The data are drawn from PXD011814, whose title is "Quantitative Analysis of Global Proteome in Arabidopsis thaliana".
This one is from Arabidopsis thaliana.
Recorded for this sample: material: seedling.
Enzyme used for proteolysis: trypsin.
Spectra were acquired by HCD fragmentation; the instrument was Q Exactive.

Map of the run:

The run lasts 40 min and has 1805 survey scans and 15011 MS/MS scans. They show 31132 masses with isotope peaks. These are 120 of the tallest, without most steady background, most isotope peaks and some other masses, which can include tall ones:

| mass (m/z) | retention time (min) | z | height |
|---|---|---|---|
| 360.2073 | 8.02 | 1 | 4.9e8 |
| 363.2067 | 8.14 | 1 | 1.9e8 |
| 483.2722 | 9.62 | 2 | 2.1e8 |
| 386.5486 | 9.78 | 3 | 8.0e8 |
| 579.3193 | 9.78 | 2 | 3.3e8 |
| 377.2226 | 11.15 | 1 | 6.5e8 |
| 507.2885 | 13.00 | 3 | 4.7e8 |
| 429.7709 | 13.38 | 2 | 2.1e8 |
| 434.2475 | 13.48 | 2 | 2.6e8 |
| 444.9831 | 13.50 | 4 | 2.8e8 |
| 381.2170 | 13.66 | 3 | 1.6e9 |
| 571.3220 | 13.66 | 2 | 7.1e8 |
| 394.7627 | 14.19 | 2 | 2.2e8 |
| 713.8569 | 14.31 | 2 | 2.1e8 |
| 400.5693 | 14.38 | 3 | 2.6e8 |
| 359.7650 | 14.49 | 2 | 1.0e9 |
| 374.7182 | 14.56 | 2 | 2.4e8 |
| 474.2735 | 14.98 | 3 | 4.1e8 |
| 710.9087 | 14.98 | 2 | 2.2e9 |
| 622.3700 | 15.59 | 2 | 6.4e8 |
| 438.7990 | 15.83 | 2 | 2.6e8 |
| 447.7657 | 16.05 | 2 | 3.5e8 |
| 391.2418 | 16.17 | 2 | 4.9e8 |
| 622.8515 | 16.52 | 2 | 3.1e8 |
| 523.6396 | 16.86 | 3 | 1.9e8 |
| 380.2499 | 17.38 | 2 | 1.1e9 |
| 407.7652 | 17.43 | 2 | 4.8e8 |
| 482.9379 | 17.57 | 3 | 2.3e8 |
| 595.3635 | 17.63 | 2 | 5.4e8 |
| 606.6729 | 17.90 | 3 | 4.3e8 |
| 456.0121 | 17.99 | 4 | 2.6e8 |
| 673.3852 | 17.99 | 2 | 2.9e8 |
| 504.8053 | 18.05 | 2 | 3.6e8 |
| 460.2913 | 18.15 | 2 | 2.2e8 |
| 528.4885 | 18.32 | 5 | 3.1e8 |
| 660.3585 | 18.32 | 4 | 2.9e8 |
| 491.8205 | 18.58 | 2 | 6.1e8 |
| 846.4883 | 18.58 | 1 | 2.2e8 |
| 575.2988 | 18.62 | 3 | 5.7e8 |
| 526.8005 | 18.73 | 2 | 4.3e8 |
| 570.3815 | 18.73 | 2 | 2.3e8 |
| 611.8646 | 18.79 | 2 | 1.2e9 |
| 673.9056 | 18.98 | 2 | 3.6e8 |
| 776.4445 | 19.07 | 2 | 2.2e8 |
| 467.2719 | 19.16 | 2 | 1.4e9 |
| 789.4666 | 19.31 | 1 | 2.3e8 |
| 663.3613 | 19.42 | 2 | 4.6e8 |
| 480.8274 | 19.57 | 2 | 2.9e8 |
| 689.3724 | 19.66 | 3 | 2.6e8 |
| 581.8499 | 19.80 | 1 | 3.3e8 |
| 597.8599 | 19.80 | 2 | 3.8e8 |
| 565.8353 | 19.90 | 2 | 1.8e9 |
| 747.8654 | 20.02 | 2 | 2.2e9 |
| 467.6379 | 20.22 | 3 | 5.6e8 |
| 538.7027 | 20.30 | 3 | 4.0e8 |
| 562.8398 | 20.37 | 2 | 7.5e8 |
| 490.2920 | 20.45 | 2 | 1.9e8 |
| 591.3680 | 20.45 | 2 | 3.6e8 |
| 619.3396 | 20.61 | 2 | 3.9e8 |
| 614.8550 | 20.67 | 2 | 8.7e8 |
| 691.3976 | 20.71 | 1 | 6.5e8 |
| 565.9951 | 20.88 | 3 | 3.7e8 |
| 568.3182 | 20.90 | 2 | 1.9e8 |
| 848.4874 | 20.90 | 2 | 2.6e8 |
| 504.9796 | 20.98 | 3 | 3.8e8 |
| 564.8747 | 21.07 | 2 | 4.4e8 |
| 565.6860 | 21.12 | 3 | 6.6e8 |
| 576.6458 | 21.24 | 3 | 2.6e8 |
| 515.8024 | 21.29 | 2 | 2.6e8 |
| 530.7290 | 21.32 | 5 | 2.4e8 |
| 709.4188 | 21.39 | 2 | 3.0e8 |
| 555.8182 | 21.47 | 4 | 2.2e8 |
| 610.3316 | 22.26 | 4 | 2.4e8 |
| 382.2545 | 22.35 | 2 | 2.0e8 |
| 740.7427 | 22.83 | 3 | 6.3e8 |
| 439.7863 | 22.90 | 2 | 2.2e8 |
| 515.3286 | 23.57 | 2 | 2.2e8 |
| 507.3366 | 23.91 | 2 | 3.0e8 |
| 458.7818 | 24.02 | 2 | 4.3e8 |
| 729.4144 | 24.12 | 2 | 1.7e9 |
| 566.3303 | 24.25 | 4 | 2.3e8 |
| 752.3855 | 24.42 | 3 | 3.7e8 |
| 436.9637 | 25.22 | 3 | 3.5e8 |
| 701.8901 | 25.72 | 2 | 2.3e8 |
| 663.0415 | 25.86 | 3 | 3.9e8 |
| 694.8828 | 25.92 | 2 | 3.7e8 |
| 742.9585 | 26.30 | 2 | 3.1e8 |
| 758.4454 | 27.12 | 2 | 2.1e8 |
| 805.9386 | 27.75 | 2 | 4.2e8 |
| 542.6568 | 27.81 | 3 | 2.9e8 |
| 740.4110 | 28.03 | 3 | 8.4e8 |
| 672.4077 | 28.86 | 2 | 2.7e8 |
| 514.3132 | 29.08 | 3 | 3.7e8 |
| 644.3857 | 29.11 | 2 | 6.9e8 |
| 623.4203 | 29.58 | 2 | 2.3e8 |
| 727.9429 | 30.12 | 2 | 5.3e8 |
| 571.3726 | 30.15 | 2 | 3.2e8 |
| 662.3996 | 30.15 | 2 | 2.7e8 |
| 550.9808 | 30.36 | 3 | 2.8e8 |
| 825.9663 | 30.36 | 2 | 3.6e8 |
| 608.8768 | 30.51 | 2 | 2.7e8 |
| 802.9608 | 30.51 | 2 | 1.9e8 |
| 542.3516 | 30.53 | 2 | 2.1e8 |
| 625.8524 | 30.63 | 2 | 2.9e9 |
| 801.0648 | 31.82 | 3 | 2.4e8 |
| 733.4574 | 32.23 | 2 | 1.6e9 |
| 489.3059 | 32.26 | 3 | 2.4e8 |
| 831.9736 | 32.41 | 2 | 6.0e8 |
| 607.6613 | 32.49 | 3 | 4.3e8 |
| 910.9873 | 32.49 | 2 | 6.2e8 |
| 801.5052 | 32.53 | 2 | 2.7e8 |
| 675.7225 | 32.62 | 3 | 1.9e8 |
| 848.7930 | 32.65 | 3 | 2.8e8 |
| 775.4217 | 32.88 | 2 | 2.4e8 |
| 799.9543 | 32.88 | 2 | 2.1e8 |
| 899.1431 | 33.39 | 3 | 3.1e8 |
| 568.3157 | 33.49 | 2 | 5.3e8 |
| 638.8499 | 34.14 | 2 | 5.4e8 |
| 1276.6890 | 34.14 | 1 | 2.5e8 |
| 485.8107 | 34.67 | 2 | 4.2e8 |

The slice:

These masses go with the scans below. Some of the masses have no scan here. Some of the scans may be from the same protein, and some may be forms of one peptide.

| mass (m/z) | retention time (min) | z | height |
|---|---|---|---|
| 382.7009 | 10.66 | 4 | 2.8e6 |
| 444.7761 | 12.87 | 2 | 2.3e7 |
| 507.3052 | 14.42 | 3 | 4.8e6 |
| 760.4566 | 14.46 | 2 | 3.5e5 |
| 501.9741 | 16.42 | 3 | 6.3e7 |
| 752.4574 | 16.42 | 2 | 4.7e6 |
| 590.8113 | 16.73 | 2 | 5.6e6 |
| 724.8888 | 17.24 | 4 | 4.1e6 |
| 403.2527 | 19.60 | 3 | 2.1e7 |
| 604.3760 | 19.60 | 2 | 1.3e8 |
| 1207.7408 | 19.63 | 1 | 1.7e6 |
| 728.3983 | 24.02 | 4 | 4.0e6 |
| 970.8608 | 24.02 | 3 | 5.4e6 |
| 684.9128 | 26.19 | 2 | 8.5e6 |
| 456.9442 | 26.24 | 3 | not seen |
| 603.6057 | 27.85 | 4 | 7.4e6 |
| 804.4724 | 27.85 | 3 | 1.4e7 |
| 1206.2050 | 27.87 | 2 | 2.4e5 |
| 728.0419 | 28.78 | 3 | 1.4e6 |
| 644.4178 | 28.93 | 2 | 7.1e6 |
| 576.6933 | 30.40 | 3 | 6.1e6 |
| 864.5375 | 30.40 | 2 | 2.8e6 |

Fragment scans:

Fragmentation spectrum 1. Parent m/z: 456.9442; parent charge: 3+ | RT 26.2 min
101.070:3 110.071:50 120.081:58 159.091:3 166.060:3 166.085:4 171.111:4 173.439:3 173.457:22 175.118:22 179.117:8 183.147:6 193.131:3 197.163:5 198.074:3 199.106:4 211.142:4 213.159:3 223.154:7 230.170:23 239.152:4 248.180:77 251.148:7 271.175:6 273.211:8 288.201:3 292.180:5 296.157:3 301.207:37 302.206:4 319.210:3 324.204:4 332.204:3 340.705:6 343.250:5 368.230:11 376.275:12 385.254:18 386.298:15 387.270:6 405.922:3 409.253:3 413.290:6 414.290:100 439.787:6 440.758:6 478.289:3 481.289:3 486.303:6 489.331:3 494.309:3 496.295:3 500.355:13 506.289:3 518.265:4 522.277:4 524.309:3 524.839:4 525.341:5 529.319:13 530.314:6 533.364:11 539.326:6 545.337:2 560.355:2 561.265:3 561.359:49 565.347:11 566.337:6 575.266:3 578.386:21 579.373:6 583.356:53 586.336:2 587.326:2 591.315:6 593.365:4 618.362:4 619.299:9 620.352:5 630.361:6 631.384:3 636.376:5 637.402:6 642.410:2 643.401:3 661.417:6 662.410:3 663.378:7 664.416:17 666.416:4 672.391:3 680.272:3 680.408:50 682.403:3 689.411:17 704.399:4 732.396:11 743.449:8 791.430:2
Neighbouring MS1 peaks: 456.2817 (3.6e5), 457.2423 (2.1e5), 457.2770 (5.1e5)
Proposed peptide: (+229.16)-AIFQPPTPIR
Chance of being right: 99%
Source protein: glucose-6-phosphate 1-epimerase (At4g25900, Q9SVZ5)
Fragment annotation: immonium Q at 101.07 | immonium F at 120.08 | PT-CO internal at 171.11 | y(1) at 175.12 | PI-CO internal at 183.15 | y(3)^2 at 193.13 | PT internal at 199.11 | PI internal at 211.14 | cleaved tag at 230.17 | y(2)-NH3 at 271.18 | a(1) at 273.21 | y(2) at 288.20 | y(5)^2 at 292.18 | PPT internal at 296.16 | b(1) at 301.21 | y(6)^2 at 340.71 | y(3)-NH3 at 368.23 | y(3) at 385.25 | a(2) at 386.30 | b(2) at 414.29 | y(4) at 486.30 | a(3) at 533.36 | b(3) at 561.36 | y(5)-H2O at 565.35 | y(5) at 583.36 | a(4) at 661.42 | y(6)-NH3 at 663.38 | b(4)-NH3 at 672.39 | y(6) at 680.41 | b(4) at 689.41 | y(7)-NH3 at 791.43

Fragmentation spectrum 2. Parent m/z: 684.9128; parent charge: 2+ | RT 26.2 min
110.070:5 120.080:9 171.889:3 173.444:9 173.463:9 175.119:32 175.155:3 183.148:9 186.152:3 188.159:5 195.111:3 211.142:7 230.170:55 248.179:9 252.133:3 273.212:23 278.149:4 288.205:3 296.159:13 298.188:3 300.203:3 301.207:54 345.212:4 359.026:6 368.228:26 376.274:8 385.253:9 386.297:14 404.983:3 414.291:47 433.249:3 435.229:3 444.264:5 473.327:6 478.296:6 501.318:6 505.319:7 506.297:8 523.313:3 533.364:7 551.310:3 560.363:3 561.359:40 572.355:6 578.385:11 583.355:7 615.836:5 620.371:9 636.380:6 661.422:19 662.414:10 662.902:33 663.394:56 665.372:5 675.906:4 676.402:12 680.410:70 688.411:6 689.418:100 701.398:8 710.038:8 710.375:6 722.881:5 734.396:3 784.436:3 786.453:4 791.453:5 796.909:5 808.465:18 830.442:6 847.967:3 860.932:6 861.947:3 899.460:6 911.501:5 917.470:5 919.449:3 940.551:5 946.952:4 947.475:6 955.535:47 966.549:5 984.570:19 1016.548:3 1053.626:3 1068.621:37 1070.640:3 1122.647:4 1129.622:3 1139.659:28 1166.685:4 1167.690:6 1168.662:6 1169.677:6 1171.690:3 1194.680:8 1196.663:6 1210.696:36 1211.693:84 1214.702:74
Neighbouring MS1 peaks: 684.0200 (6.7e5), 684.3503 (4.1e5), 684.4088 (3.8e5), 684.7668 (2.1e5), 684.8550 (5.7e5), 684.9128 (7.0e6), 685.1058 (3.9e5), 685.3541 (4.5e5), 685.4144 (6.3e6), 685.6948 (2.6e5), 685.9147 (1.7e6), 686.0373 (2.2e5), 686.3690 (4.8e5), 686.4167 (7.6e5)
Same neutral mass as scan 1, at another charge and at about the same time. Recurring here: that scan's b(2), b(3), b(4), y(1), y(2), y(3), y(5) and y(6).
Proposed peptide: (+229.16)-AIFQPPTPIR
Chance of being right: 99%
Source protein: glucose-6-phosphate 1-epimerase (At4g25900, Q9SVZ5)
Fragment annotation: immonium F at 120.08 | y(1) at 175.12 | PI-CO internal at 183.15 | PP internal at 195.11 | PI internal at 211.14 | cleaved tag at 230.17 | a(1) at 273.21 | PPT-H2O internal at 278.15 | y(2) at 288.21 | PPT internal at 296.16 | b(1) at 301.21 | y(3)-NH3 at 368.23 | y(3) at 385.25 | a(2) at 386.30 | b(2) at 414.29 | PPTPI internal at 506.30 | a(3) at 533.36 | b(3) at 561.36 | y(5) at 583.36 | a(4) at 661.42 | precursor-H2O^2 at 675.91 | precursor-NH3^2 at 676.40 | y(6) at 680.41 | b(4) at 689.42 | y(7) at 808.47 | y(8) at 955.54 | b(7) at 984.57 | y(9) at 1068.62

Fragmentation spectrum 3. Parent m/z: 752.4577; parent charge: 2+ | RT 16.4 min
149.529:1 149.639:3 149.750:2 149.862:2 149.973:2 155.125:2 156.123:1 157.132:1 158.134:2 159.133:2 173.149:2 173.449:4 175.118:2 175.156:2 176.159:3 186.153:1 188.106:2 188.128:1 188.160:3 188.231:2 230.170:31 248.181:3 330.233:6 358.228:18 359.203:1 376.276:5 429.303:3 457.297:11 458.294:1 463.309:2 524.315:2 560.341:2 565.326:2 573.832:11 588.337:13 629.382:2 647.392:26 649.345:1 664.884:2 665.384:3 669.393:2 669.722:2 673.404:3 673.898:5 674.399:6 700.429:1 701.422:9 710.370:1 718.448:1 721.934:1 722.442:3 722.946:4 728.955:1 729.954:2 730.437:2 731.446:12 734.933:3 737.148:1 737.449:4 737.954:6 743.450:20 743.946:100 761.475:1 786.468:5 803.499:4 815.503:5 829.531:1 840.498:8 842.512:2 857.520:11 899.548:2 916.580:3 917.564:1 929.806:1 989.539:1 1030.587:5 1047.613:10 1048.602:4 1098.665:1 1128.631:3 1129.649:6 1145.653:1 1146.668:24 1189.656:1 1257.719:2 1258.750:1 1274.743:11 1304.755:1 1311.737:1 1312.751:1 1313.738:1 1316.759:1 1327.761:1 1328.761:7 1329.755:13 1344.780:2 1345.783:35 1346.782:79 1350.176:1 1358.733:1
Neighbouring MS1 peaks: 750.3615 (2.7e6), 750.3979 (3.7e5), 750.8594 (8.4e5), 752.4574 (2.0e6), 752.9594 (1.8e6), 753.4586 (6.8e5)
Proposed peptide: (+229.16)-QVMIRPSSK(+229.16)
Chance of being right: 99%
Source protein: Small ribosomal subunit protein uS8z/uS8w (RPS15AA, P42798) (or a close relative)
Fragment annotation: cleaved tag at 230.17 | a(1) at 330.23 | b(1) at 358.23 | y(1) at 376.28 | a(2) at 429.30 | b(2) at 457.30 | y(2) at 463.31 | y(7)^2 at 524.32 | a(3) at 560.34 | y(8)-NH3^2 at 565.33 | b(3) at 588.34 | y(4)-H2O at 629.38 | y(4) at 647.39 | b(4) at 701.42 | precursor-H2O^2 at 743.45 | precursor-NH3^2 at 743.95 | y(5)-NH3 at 786.47 | y(5) at 803.50 | a(5) at 829.53 | b(5)-NH3 at 840.50 | b(5) at 857.52 | y(6)-NH3 at 899.55 | y(6) at 916.58 | y(7)-NH3 at 1030.59 | y(7) at 1047.61 | b(8) at 1128.63 | y(8)-NH3 at 1129.65

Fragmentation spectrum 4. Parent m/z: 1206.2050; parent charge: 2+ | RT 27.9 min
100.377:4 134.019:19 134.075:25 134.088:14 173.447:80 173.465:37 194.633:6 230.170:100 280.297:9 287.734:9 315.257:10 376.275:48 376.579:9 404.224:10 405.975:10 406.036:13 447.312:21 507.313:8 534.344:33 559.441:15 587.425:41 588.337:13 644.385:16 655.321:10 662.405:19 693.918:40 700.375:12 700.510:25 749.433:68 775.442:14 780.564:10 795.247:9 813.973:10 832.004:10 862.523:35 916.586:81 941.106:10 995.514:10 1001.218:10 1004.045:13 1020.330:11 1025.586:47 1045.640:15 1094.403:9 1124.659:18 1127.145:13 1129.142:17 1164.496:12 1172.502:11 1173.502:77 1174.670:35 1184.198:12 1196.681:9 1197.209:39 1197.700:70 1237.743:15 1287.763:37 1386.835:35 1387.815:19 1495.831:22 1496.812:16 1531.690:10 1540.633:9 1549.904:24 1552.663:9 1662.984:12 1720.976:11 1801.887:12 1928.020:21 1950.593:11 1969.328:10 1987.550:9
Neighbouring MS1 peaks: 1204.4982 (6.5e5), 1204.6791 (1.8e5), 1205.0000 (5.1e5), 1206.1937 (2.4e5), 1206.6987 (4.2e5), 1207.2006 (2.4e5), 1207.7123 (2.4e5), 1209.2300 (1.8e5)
Proposed peptide: (+229.16)-K(+229.16)LTDEEIVYISQSAK(+229.16)
Chance of being right: 99%
Source protein: Gamma carbonic anhydrase 2, mitochondrial (GAMMACA2, Q9C6B3)
Fragment annotation: cleaved tag at 230.17 | y(1) at 376.28 | y(2) at 447.31 | y(3) at 534.34 | a(1) at 559.44 | b(1) at 587.43 | b(7)^2 at 644.39 | y(4) at 662.41 | b(8)^2 at 693.92 | b(2) at 700.51 | y(5) at 749.43 | b(9)^2 at 775.44 | b(10)^2 at 832.00 | y(6) at 862.52 | b(4) at 916.59 | y(7) at 1025.59 | b(5) at 1045.64 | y(8) at 1124.66 | b(6) at 1174.67 | precursor-H2O^2 at 1197.21 | precursor-NH3^2 at 1197.70 | y(9) at 1237.74 | b(7) at 1287.76 | b(8) at 1386.84 | y(11) at 1495.83 | b(9) at 1549.90 | b(10) at 1662.98

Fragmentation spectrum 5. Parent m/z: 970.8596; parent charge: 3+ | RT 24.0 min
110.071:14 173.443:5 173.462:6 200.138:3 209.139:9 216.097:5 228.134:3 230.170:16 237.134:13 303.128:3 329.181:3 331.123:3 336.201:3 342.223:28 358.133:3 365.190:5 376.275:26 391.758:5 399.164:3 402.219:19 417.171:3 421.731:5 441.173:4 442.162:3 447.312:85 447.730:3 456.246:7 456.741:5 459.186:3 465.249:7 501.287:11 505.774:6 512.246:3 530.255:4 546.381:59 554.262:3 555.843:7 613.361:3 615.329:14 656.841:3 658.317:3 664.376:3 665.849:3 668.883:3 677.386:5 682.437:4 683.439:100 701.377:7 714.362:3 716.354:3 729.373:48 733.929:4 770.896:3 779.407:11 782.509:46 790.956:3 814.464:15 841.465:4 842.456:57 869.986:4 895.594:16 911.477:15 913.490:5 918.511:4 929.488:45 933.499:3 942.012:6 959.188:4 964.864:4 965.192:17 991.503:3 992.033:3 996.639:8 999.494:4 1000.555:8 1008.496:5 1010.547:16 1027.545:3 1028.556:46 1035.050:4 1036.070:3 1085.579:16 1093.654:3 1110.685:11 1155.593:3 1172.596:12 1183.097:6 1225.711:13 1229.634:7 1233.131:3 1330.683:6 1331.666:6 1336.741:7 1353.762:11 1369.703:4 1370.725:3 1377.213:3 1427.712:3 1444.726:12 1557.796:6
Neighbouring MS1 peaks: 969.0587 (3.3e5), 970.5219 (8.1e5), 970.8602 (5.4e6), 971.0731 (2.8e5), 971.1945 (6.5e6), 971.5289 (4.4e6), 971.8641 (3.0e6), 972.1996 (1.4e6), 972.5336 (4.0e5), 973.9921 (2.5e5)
Proposed peptide: (+229.16)-GDVNNISVGSGTNIQDNTLVHVAK(+229.16)
Chance of being right: 99%
Source protein: Gamma carbonic anhydrase 2, mitochondrial (GAMMACA2, Q9C6B3)
Fragment annotation: immonium H at 110.07 | NI-CO internal at 200.14 | VH-CO internal at 209.14 | TN internal at 216.10 | NI internal at 228.13 | cleaved tag at 230.17 | VH internal at 237.13 | GSGT internal at 303.13 | TNI internal at 329.18 | DNT internal at 331.12 | VHV internal at 336.20 | y(4)^2 at 342.22 | QDN internal at 358.13 | y(1) at 376.28 | y(5)^2 at 391.76 | b(2) at 402.22 | y(2) at 447.31 | QDNT internal at 459.19 | b(3) at 501.29 | y(3) at 546.38 | y(8)^2 at 555.84 | y(9)^2 at 613.36 | b(4) at 615.33 | y(10)^2 at 677.39 | y(4) at 683.44 | a(5) at 701.38 | b(5) at 729.37 | y(11)^2 at 733.93 | y(5) at 782.51 | y(12)^2 at 790.96 | a(6) at 814.46 | b(6) at 842.46 | y(14)^2 at 869.99 | y(6) at 895.59 | b(7)-H2O at 911.48 | b(7) at 929.49 | y(16)-NH3^2 at 933.50 | y(16)^2 at 942.01 | precursor-H2O^3 at 964.86 | precursor-NH3^3 at 965.19 | y(7) at 996.64 | a(8) at 1000.56 | b(8)-H2O at 1010.55 | b(8) at 1028.56 | b(9) at 1085.58 | y(8)-NH3 at 1093.65 | y(8) at 1110.69 | b(10)-NH3 at 1155.59 | b(21)^2 at 1183.10 | y(9) at 1225.71 | b(11) at 1229.63 | b(12) at 1330.68 | y(10)-NH3 at 1336.74 | y(10) at 1353.76 | b(13) at 1444.73 | b(14) at 1557.80

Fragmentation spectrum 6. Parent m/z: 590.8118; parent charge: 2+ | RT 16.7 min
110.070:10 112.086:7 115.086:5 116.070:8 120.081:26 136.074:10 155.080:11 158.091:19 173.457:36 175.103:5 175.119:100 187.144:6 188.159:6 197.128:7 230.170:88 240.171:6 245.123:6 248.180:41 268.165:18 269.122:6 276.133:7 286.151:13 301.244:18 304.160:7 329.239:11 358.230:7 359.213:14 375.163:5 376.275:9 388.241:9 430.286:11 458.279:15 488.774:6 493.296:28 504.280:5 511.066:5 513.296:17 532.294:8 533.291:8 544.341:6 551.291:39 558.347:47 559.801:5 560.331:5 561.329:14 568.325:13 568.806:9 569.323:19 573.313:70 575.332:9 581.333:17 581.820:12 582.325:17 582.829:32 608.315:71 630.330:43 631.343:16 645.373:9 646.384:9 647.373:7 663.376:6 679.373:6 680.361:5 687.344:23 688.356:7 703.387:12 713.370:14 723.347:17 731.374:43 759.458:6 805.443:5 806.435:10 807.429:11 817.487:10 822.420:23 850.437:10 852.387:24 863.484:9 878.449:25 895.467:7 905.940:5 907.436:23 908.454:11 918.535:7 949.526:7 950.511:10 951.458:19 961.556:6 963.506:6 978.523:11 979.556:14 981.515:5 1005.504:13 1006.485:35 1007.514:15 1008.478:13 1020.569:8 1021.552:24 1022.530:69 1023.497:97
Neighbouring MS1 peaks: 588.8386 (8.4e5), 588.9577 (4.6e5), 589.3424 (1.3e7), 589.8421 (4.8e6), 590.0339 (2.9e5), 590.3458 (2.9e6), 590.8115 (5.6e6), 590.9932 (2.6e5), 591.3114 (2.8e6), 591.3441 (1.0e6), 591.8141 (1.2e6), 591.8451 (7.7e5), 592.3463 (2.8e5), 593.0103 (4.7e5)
Proposed peptide: (+229.16)-VEDGTFQR
Chance of being right: 99%
Source protein: Uncharacterized protein T17J13.100 (T17J13.100, Q9M1R0)
Fragment annotation: immonium R-NH3 at 112.09 | immonium F at 120.08 | y(1)-NH3 at 158.09 | y(1) at 175.12 | cleaved tag at 230.17 | y(2)-NH3 at 286.15 | a(1) at 301.24 | b(1) at 329.24 | a(2) at 430.29 | b(2) at 458.28 | y(4)-H2O at 533.29 | y(4) at 551.29 | b(3) at 573.31 | y(5) at 608.32 | b(4) at 630.33 | a(5) at 703.39 | b(5)-H2O at 713.37 | y(6) at 723.35 | b(5) at 731.37 | y(7) at 852.39 | b(6) at 878.45 | b(7) at 1006.49

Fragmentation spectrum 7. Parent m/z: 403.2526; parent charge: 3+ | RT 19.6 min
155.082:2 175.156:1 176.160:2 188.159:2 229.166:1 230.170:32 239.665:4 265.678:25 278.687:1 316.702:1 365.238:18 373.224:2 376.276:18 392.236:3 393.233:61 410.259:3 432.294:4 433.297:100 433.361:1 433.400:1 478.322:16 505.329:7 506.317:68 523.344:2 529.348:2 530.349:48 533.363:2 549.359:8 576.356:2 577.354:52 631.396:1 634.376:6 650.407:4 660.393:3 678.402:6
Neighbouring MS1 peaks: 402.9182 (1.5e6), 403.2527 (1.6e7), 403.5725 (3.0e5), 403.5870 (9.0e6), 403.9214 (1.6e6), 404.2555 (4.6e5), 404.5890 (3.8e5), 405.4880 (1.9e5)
Proposed peptide: (+229.16)-YIATPGK(+229.16)
Chance of being right: 99%
Source protein: Fructose-bisphosphate aldolase 5, cytosolic (FBA5, O65581)
Fragment annotation: PG internal at 155.08 | cleaved tag at 230.17 | y(3)^2 at 265.68 | a(1) at 365.24 | y(1) at 376.28 | b(1) at 393.23 | y(2) at 433.30 | a(2) at 478.32 | b(2) at 506.32 | y(3) at 530.35 | a(3) at 549.36 | b(3) at 577.35 | y(4) at 631.40 | a(4) at 650.41 | b(4)-H2O at 660.39 | b(4) at 678.40

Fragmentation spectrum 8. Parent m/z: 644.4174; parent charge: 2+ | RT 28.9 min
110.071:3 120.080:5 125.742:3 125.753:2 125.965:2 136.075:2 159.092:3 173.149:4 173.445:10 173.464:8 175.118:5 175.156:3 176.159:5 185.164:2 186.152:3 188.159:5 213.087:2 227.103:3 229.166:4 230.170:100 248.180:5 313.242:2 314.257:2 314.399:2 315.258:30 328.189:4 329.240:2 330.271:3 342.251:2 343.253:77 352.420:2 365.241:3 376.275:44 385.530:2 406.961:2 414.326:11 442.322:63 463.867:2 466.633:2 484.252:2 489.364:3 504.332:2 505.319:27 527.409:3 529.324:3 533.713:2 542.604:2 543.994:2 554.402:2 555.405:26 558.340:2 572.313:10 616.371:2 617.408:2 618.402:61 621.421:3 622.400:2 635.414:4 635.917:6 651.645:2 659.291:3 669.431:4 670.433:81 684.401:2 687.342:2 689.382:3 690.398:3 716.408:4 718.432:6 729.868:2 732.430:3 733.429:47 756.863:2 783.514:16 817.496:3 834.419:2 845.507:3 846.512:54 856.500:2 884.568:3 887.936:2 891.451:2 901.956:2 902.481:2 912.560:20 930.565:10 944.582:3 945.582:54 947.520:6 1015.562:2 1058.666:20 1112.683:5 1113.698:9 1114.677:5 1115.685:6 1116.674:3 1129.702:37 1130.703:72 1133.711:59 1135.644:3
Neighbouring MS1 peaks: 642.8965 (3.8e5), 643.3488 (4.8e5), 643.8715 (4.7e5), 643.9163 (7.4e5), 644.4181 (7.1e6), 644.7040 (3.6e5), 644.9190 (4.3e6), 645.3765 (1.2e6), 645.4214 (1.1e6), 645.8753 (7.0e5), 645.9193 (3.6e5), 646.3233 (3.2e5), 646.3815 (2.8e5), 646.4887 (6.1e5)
Proposed peptide: (+229.16)-LVIDIEK(+229.16)
Chance of being right: 98%
Source protein: Glutamate decarboxylase 1 (GAD1, Q42521)
Fragment annotation: cleaved tag at 230.17 | a(1) at 315.26 | b(1) at 343.25 | y(1) at 376.28 | a(2) at 414.33 | b(2) at 442.32 | y(2) at 505.32 | a(3) at 527.41 | b(3) at 555.41 | y(3) at 618.40 | precursor-H2O^2 at 635.41 | b(4) at 670.43 | y(4)-NH3 at 716.41 | y(4) at 733.43 | b(5) at 783.51 | y(5) at 846.51 | a(6) at 884.57 | b(6) at 912.56 | y(6) at 945.58
Probably co-isolated: (+229.16)-ILFDVPNSR (2+, m/z 645.37): y(1) at 175.12 | y(5) at 572.31 | y(6) at 687.34 | b(4) at 718.43 | b(5) at 817.50

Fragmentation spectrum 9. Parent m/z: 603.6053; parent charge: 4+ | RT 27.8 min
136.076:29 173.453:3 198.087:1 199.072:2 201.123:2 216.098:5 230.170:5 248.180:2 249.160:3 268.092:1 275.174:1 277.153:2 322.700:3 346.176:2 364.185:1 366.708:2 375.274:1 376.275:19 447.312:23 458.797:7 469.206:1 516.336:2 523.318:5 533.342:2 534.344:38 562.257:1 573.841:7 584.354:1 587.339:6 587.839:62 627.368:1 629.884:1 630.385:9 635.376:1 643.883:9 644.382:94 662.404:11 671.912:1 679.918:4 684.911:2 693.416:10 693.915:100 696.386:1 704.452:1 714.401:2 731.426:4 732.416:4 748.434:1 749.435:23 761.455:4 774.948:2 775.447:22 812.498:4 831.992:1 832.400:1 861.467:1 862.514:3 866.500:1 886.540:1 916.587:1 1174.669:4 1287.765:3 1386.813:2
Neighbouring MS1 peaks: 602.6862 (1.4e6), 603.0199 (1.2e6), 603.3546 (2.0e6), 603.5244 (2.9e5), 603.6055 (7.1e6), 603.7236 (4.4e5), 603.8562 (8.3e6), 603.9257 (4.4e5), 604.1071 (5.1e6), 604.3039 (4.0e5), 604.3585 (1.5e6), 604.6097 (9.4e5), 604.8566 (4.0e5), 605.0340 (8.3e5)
Same neutral mass as scan 4, at another charge and at about the same time. The peaks in common include scan 4's b(9)^2, b(10)^2, y(1), y(2), y(3), y(4), y(5) and y(6).
Proposed peptide: (+229.16)-K(+229.16)LTDEEIVYISQSAK(+229.16)
Chance of being right: 99%
Source protein: Gamma carbonic anhydrase 2, mitochondrial (GAMMACA2, Q9C6B3)
Fragment annotation: immonium Y at 136.08 | SQ-H2O internal at 198.09 | IS internal at 201.12 | SQ internal at 216.10 | cleaved tag at 230.17 | YI-CO internal at 249.16 | YI internal at 277.15 | y(4)-H2O^2 at 322.70 | YIS-H2O internal at 346.18 | YIS internal at 364.19 | y(5)-NH3^2 at 366.71 | y(1) at 376.28 | y(2) at 447.31 | b(4)^2 at 458.80 | y(3)-H2O at 516.34 | b(5)^2 at 523.32 | y(3) at 534.34 | b(6)^2 at 587.84 | b(7)-H2O^2 at 635.38 | b(7)^2 at 644.38 | y(4) at 662.40 | b(8)-H2O^2 at 684.91 | b(8)^2 at 693.92 | y(5)-H2O at 731.43 | y(5) at 749.44 | b(9)^2 at 775.45 | b(10)^2 at 831.99 | y(6) at 862.51 | b(11)-H2O^2 at 866.50 | b(4) at 916.59 | b(6) at 1174.67 | b(7) at 1287.77 | b(8) at 1386.81

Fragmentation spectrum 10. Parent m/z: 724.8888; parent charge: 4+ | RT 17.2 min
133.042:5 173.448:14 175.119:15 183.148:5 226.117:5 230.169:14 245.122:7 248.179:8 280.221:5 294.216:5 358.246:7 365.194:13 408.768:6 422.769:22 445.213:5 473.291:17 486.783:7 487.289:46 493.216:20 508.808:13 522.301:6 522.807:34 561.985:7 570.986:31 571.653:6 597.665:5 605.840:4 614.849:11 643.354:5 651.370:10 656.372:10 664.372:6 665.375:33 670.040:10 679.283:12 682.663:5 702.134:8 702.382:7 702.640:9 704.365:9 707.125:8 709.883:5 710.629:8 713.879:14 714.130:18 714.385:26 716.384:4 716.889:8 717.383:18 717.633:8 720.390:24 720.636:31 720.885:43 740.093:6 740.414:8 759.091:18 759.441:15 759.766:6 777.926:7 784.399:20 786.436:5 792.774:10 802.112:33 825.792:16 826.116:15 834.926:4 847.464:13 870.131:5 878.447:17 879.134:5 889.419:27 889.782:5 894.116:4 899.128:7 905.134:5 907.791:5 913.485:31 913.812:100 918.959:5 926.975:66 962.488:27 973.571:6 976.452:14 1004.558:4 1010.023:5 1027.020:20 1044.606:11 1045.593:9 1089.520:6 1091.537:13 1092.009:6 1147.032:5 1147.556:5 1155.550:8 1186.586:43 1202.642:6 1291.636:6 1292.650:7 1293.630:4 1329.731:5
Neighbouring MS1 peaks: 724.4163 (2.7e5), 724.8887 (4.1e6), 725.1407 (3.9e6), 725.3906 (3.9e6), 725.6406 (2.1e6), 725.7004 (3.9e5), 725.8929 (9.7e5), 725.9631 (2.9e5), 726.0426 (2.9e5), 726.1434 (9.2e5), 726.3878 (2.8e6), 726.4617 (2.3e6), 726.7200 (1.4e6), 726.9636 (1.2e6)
Proposed peptide: (+229.16)-K(+229.16)QEEAPSTPQRPLSPLGEAC(+57.02)SR
Chance of being right: 99%
Source protein: Serine/threonine-protein kinase BSK1 (BSK1, Q944A7)
Fragment annotation: immonium C(cam) at 133.04 | y(1) at 175.12 | PQ internal at 226.12 | cleaved tag at 230.17 | y(2)-NH3 at 245.12 | b(1)^2 at 294.22 | b(2)^2 at 358.25 | b(3)^2 at 422.77 | y(8)^2 at 445.21 | b(4)^2 at 487.29 | y(4) at 493.22 | b(5)^2 at 522.81 | b(11)^3 at 570.99 | b(7)-H2O^2 at 605.84 | b(7)^2 at 614.85 | b(8)-H2O^2 at 656.37 | b(8)^2 at 665.38 | b(14)^3 at 670.04 | y(6) at 679.28 | precursor-H2O^4 at 720.39 | precursor-NH3^4 at 720.64 | precursor-NH3^4+i at 720.89 | b(16)^3 at 740.09 | b(17)^3 at 759.09 | b(10)^2 at 777.93 | y(14)^2 at 784.40 | b(18)^3 at 802.11 | b(19)^3 at 825.79 | y(15)^2 at 834.93 | b(11)-NH3^2 at 847.46 | y(16)^2 at 878.45 | b(20)^3 at 879.13 | y(8) at 889.42 | y(17)^2 at 926.98 | y(18)^2 at 962.49 | b(4) at 973.57 | y(9) at 976.45 | b(14)^2 at 1004.56 | y(19)^2 at 1027.02 | b(5) at 1044.61 | y(10) at 1089.52 | y(20)^2 at 1091.54 | y(21)-NH3^2 at 1147.03 | y(21)^2 at 1155.55 | y(11) at 1186.59 | b(8) at 1329.73

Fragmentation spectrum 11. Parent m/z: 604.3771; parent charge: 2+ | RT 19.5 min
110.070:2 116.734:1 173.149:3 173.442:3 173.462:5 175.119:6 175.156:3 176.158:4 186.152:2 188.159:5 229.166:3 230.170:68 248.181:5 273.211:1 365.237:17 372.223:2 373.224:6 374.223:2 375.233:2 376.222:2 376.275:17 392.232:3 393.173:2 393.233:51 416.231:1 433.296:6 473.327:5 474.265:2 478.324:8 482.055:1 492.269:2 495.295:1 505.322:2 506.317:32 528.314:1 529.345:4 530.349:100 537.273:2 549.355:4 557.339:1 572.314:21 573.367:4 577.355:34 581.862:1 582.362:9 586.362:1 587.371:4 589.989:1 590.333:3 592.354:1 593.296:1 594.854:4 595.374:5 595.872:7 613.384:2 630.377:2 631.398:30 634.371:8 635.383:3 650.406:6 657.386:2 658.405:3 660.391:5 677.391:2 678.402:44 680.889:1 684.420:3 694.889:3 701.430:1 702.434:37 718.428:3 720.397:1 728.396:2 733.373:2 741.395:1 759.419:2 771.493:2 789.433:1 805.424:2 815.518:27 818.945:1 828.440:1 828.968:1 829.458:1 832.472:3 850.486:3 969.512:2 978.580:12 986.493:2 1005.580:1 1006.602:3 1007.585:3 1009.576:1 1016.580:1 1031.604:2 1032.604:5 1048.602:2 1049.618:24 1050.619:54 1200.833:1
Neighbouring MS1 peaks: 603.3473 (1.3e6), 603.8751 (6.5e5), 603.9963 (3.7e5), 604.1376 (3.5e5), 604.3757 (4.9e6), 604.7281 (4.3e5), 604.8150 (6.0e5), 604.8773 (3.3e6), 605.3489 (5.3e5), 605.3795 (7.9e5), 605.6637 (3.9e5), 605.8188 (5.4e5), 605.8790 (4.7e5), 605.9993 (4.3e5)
Same neutral mass as scan 7, in a different charge state and at about the same time. Shared peaks include that scan's b(1), b(2), b(3), b(4), y(1), y(2), y(3) and y(4).
Proposed peptide: (+229.16)-YIATPGK(+229.16)
Chance of being right: 99%
Source protein: Fructose-bisphosphate aldolase 5, cytosolic (FBA5, O65581)
Fragment annotation: cleaved tag at 230.17 | a(1) at 365.24 | y(1) at 376.28 | b(1) at 393.23 | y(2) at 433.30 | a(2) at 478.32 | b(2) at 506.32 | y(3) at 530.35 | a(3) at 549.36 | b(3) at 577.36 | precursor-H2O^2 at 595.37 | precursor-H2O^2+i at 595.87 | y(4)-H2O at 613.38 | y(4) at 631.40 | a(4) at 650.41 | b(4)-H2O at 660.39 | b(4) at 678.40 | y(5)-H2O at 684.42 | y(5) at 702.43 | y(6) at 815.52 | b(6) at 832.47

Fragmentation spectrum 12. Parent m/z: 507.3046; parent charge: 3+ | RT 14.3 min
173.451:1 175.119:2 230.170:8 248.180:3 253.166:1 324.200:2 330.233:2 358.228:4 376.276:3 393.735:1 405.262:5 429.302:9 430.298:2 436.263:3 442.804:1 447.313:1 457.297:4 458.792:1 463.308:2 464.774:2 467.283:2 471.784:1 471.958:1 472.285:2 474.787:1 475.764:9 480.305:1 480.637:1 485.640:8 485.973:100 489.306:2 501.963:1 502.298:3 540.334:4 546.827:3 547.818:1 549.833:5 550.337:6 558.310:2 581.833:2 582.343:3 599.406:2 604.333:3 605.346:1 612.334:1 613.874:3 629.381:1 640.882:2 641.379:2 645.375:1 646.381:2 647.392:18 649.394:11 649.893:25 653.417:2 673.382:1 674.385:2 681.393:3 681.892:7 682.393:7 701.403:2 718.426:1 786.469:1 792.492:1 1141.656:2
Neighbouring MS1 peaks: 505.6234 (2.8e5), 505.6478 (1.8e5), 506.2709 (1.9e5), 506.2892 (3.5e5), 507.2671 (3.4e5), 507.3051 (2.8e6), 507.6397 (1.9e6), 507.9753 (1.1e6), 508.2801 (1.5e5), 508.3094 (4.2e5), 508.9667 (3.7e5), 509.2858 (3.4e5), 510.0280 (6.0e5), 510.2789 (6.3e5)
Compared with scan 3, the neutral mass is about 15.99 Da heavier. The peaks in common include scan 3's b(1), b(2), y(1), y(2) and y(4). Moved by the same mass: that scan's b(3) to 604.33.
Proposed peptide: (+229.16)-QVM(+15.99)IRPSSK(+229.16)
Chance of being right: 99%
Source protein: Small ribosomal subunit protein uS8z/uS8w (RPS15AA, P42798) (or a close relative)
Fragment annotation: cleaved tag at 230.17 | y(4)^2 at 324.20 | a(1) at 330.23 | b(1) at 358.23 | y(1) at 376.28 | y(5)-NH3^2 at 393.74 | a(2) at 429.30 | b(2) at 457.30 | y(6)^2 at 458.79 | y(2) at 463.31 | precursor-CH4SO^3 at 485.97 | b(3)-CH4SO at 540.33 | y(3) at 550.34 | b(3) at 604.33 | y(4)-H2O at 629.38 | y(4) at 647.39 | b(4)-CH4SO at 653.42 | y(5)-NH3 at 786.47

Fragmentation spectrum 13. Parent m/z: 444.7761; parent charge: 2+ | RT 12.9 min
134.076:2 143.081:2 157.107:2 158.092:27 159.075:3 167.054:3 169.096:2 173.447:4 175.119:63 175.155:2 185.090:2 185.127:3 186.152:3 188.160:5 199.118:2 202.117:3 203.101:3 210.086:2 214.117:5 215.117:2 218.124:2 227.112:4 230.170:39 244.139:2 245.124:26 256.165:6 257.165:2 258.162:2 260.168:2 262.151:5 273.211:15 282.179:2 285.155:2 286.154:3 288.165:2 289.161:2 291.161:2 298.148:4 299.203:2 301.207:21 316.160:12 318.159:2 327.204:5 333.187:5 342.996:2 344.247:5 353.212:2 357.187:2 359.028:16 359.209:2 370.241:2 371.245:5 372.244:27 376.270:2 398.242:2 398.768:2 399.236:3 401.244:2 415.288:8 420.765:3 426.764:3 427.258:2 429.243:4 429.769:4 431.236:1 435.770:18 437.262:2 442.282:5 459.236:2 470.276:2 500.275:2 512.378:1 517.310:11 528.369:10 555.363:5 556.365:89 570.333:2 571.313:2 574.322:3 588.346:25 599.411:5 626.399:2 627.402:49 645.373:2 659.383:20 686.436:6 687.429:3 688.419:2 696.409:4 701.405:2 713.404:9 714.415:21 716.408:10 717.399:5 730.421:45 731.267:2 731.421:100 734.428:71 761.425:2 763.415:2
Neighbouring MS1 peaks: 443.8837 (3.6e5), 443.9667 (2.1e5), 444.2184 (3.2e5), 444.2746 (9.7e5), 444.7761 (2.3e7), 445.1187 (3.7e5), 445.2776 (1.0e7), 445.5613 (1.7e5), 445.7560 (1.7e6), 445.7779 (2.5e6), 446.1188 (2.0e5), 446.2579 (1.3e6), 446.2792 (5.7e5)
Proposed peptide: unidentified

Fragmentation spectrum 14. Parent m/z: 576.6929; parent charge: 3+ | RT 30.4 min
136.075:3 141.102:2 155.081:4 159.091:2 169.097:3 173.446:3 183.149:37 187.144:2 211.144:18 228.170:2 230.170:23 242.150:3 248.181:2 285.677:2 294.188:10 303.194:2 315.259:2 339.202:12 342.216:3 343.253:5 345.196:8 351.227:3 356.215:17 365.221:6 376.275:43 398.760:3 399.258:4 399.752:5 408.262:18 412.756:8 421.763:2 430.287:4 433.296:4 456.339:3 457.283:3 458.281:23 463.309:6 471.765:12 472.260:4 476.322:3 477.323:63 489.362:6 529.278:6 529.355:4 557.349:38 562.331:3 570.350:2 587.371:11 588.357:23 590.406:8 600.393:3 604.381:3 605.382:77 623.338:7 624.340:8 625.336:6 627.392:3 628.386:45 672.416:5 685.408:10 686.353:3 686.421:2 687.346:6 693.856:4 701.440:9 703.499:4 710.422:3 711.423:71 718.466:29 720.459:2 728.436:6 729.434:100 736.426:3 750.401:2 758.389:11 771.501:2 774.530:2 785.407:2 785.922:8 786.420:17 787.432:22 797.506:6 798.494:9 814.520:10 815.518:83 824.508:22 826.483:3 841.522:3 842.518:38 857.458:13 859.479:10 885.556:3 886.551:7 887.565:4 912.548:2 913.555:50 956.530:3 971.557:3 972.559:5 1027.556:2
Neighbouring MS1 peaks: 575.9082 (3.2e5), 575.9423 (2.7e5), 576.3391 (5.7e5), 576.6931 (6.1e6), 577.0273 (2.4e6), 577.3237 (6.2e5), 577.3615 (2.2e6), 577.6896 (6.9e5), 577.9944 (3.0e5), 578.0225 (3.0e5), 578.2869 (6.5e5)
Proposed peptide: (+229.16)-DLVATLAPLQTK(+229.16)
Chance of being right: 99%
Source protein: Serine/threonine-protein kinase BSK1 (BSK1, Q944A7)
Fragment annotation: AP-CO internal at 141.10 | AP internal at 169.10 | PL-CO internal at 183.15 | PL internal at 211.14 | cleaved tag at 230.17 | LQ internal at 242.15 | y(3)-H2O^2 at 294.19 | y(3)^2 at 303.19 | PLQ internal at 339.20 | b(1) at 345.20 | y(4)-NH3^2 at 351.23 | y(1) at 376.28 | y(5)-H2O^2 at 399.26 | y(5)-NH3^2 at 399.75 | y(5)^2 at 408.26 | a(2) at 430.29 | b(2) at 458.28 | y(2) at 477.32 | a(3) at 529.36 | b(3) at 557.35 | y(3)-H2O at 587.37 | y(3)-NH3 at 588.36 | a(4) at 600.39 | y(3) at 605.38 | y(10)-NH3^2 at 627.39 | b(4) at 628.39 | y(4)-NH3 at 701.44 | b(5)-H2O at 711.42 | y(4) at 718.47 | b(5) at 729.43 | y(5)-H2O at 797.51 | y(5)-NH3 at 798.49 | a(6) at 814.52 | y(5) at 815.52 | b(6)-H2O at 824.51 | b(6) at 842.52 | a(7) at 885.56 | y(6) at 886.55 | b(7) at 913.56

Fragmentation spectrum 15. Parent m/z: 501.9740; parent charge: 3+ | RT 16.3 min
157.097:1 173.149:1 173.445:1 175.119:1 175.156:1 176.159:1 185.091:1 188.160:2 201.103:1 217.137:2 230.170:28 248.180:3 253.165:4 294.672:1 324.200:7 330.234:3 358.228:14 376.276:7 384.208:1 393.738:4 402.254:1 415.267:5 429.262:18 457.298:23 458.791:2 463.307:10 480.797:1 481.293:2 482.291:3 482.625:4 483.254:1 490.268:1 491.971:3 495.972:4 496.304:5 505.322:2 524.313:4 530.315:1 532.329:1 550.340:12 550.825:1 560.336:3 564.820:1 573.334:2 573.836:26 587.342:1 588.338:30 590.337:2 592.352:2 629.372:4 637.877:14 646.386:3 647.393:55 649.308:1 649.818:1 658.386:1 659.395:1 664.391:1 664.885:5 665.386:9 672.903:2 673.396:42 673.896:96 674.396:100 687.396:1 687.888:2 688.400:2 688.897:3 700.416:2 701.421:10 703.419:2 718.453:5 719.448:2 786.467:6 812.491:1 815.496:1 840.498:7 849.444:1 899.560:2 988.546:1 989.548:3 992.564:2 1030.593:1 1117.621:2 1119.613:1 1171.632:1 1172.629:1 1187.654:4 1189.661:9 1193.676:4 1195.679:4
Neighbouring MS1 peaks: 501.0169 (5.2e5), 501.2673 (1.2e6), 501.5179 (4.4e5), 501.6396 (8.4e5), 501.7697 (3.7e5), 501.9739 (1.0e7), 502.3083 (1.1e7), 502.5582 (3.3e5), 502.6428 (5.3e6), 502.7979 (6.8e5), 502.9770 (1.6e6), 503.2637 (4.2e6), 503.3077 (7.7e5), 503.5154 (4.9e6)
Same neutral mass as scan 3, in a different charge state and at about the same time. Shared peaks include that scan's b(1), b(2), b(3), b(4), y(1), y(2), y(4) and y(7)^2.
Proposed peptide: (+229.16)-QVMIRPSSK(+229.16)
Chance of being right: 99%
Source protein: Small ribosomal subunit protein uS8z/uS8w (RPS15AA, P42798) (or a close relative)
Fragment annotation: cleaved tag at 230.17 | y(4)^2 at 324.20 | a(1) at 330.23 | b(1) at 358.23 | y(1) at 376.28 | y(5)-NH3^2 at 393.74 | y(5)^2 at 402.25 | b(5)^2 at 429.26 | b(2) at 457.30 | y(6)^2 at 458.79 | y(2) at 463.31 | precursor-H2O^3 at 495.97 | precursor-H2O^3+i at 496.30 | y(7)^2 at 524.31 | y(3)-H2O at 532.33 | y(3) at 550.34 | b(8)^2 at 564.82 | b(3) at 588.34 | y(4) at 647.39 | b(4) at 701.42 | y(5)-NH3 at 786.47 | b(5)-NH3 at 840.50 | y(7)-NH3 at 1030.59

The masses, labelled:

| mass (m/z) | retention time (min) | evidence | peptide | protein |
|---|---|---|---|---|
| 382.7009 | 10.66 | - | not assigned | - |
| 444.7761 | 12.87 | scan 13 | not assigned | - |
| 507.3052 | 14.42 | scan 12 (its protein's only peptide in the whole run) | (+229.16)-QVM(+15.99)IRPSSK(+229.16) | RPS15AA (or a close relative) (rests on one peptide) |
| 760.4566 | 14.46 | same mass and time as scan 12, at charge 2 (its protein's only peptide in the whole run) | (+229.16)-QVM(+15.99)IRPSSK(+229.16) | RPS15AA (or a close relative) (rests on one peptide) |
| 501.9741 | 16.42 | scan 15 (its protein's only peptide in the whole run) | (+229.16)-QVMIRPSSK(+229.16) | RPS15AA (or a close relative) (rests on one peptide) |
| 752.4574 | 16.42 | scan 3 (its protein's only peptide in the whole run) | (+229.16)-QVMIRPSSK(+229.16) | RPS15AA (or a close relative) (rests on one peptide) |
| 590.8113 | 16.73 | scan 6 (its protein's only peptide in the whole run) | (+229.16)-VEDGTFQR | T17J13.100 (rests on one peptide) |
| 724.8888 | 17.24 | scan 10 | (+229.16)-K(+229.16)QEEAPSTPQRPLSPLGEAC(+57.02)SR | BSK1 |
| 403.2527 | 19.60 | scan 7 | (+229.16)-YIATPGK(+229.16) | FBA5 |
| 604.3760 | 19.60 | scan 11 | (+229.16)-YIATPGK(+229.16) | FBA5 |
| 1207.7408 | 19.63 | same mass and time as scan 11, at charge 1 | (+229.16)-YIATPGK(+229.16) | FBA5 |
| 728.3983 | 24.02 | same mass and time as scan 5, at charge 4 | (+229.16)-GDVNNISVGSGTNIQDNTLVHVAK(+229.16) | GAMMACA2 |
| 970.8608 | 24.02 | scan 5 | (+229.16)-GDVNNISVGSGTNIQDNTLVHVAK(+229.16) | GAMMACA2 |
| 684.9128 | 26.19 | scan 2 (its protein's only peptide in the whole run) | (+229.16)-AIFQPPTPIR | glucose-6-phosphate 1-epimerase (Q9SVZ5) (rests on one peptide) |
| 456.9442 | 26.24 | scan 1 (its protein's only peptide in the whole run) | (+229.16)-AIFQPPTPIR | glucose-6-phosphate 1-epimerase (Q9SVZ5) (rests on one peptide) |
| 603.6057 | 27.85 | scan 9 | (+229.16)-K(+229.16)LTDEEIVYISQSAK(+229.16) | GAMMACA2 |
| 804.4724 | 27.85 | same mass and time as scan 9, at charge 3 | (+229.16)-K(+229.16)LTDEEIVYISQSAK(+229.16) | GAMMACA2 |
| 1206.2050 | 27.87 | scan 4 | (+229.16)-K(+229.16)LTDEEIVYISQSAK(+229.16) | GAMMACA2 |
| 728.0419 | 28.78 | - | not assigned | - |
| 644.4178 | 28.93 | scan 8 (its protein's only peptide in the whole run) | (+229.16)-LVIDIEK(+229.16) | GAD1 (rests on one peptide) |
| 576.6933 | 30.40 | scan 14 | (+229.16)-DLVATLAPLQTK(+229.16) | BSK1 |
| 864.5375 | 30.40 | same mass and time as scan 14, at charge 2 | (+229.16)-DLVATLAPLQTK(+229.16) | BSK1 |

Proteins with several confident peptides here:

- Scans 4, 5 and 9: 2 peptides of Gamma carbonic anhydrase 2, mitochondrial (GAMMACA2, Q9C6B3). These scans cover residues 87-110 and 191-205 of its 278 residues.
- Scans 10 and 14: 2 peptides of Serine/threonine-protein kinase BSK1 (BSK1, Q944A7). These scans cover residues 322-333 and 346-367 of its 512 residues.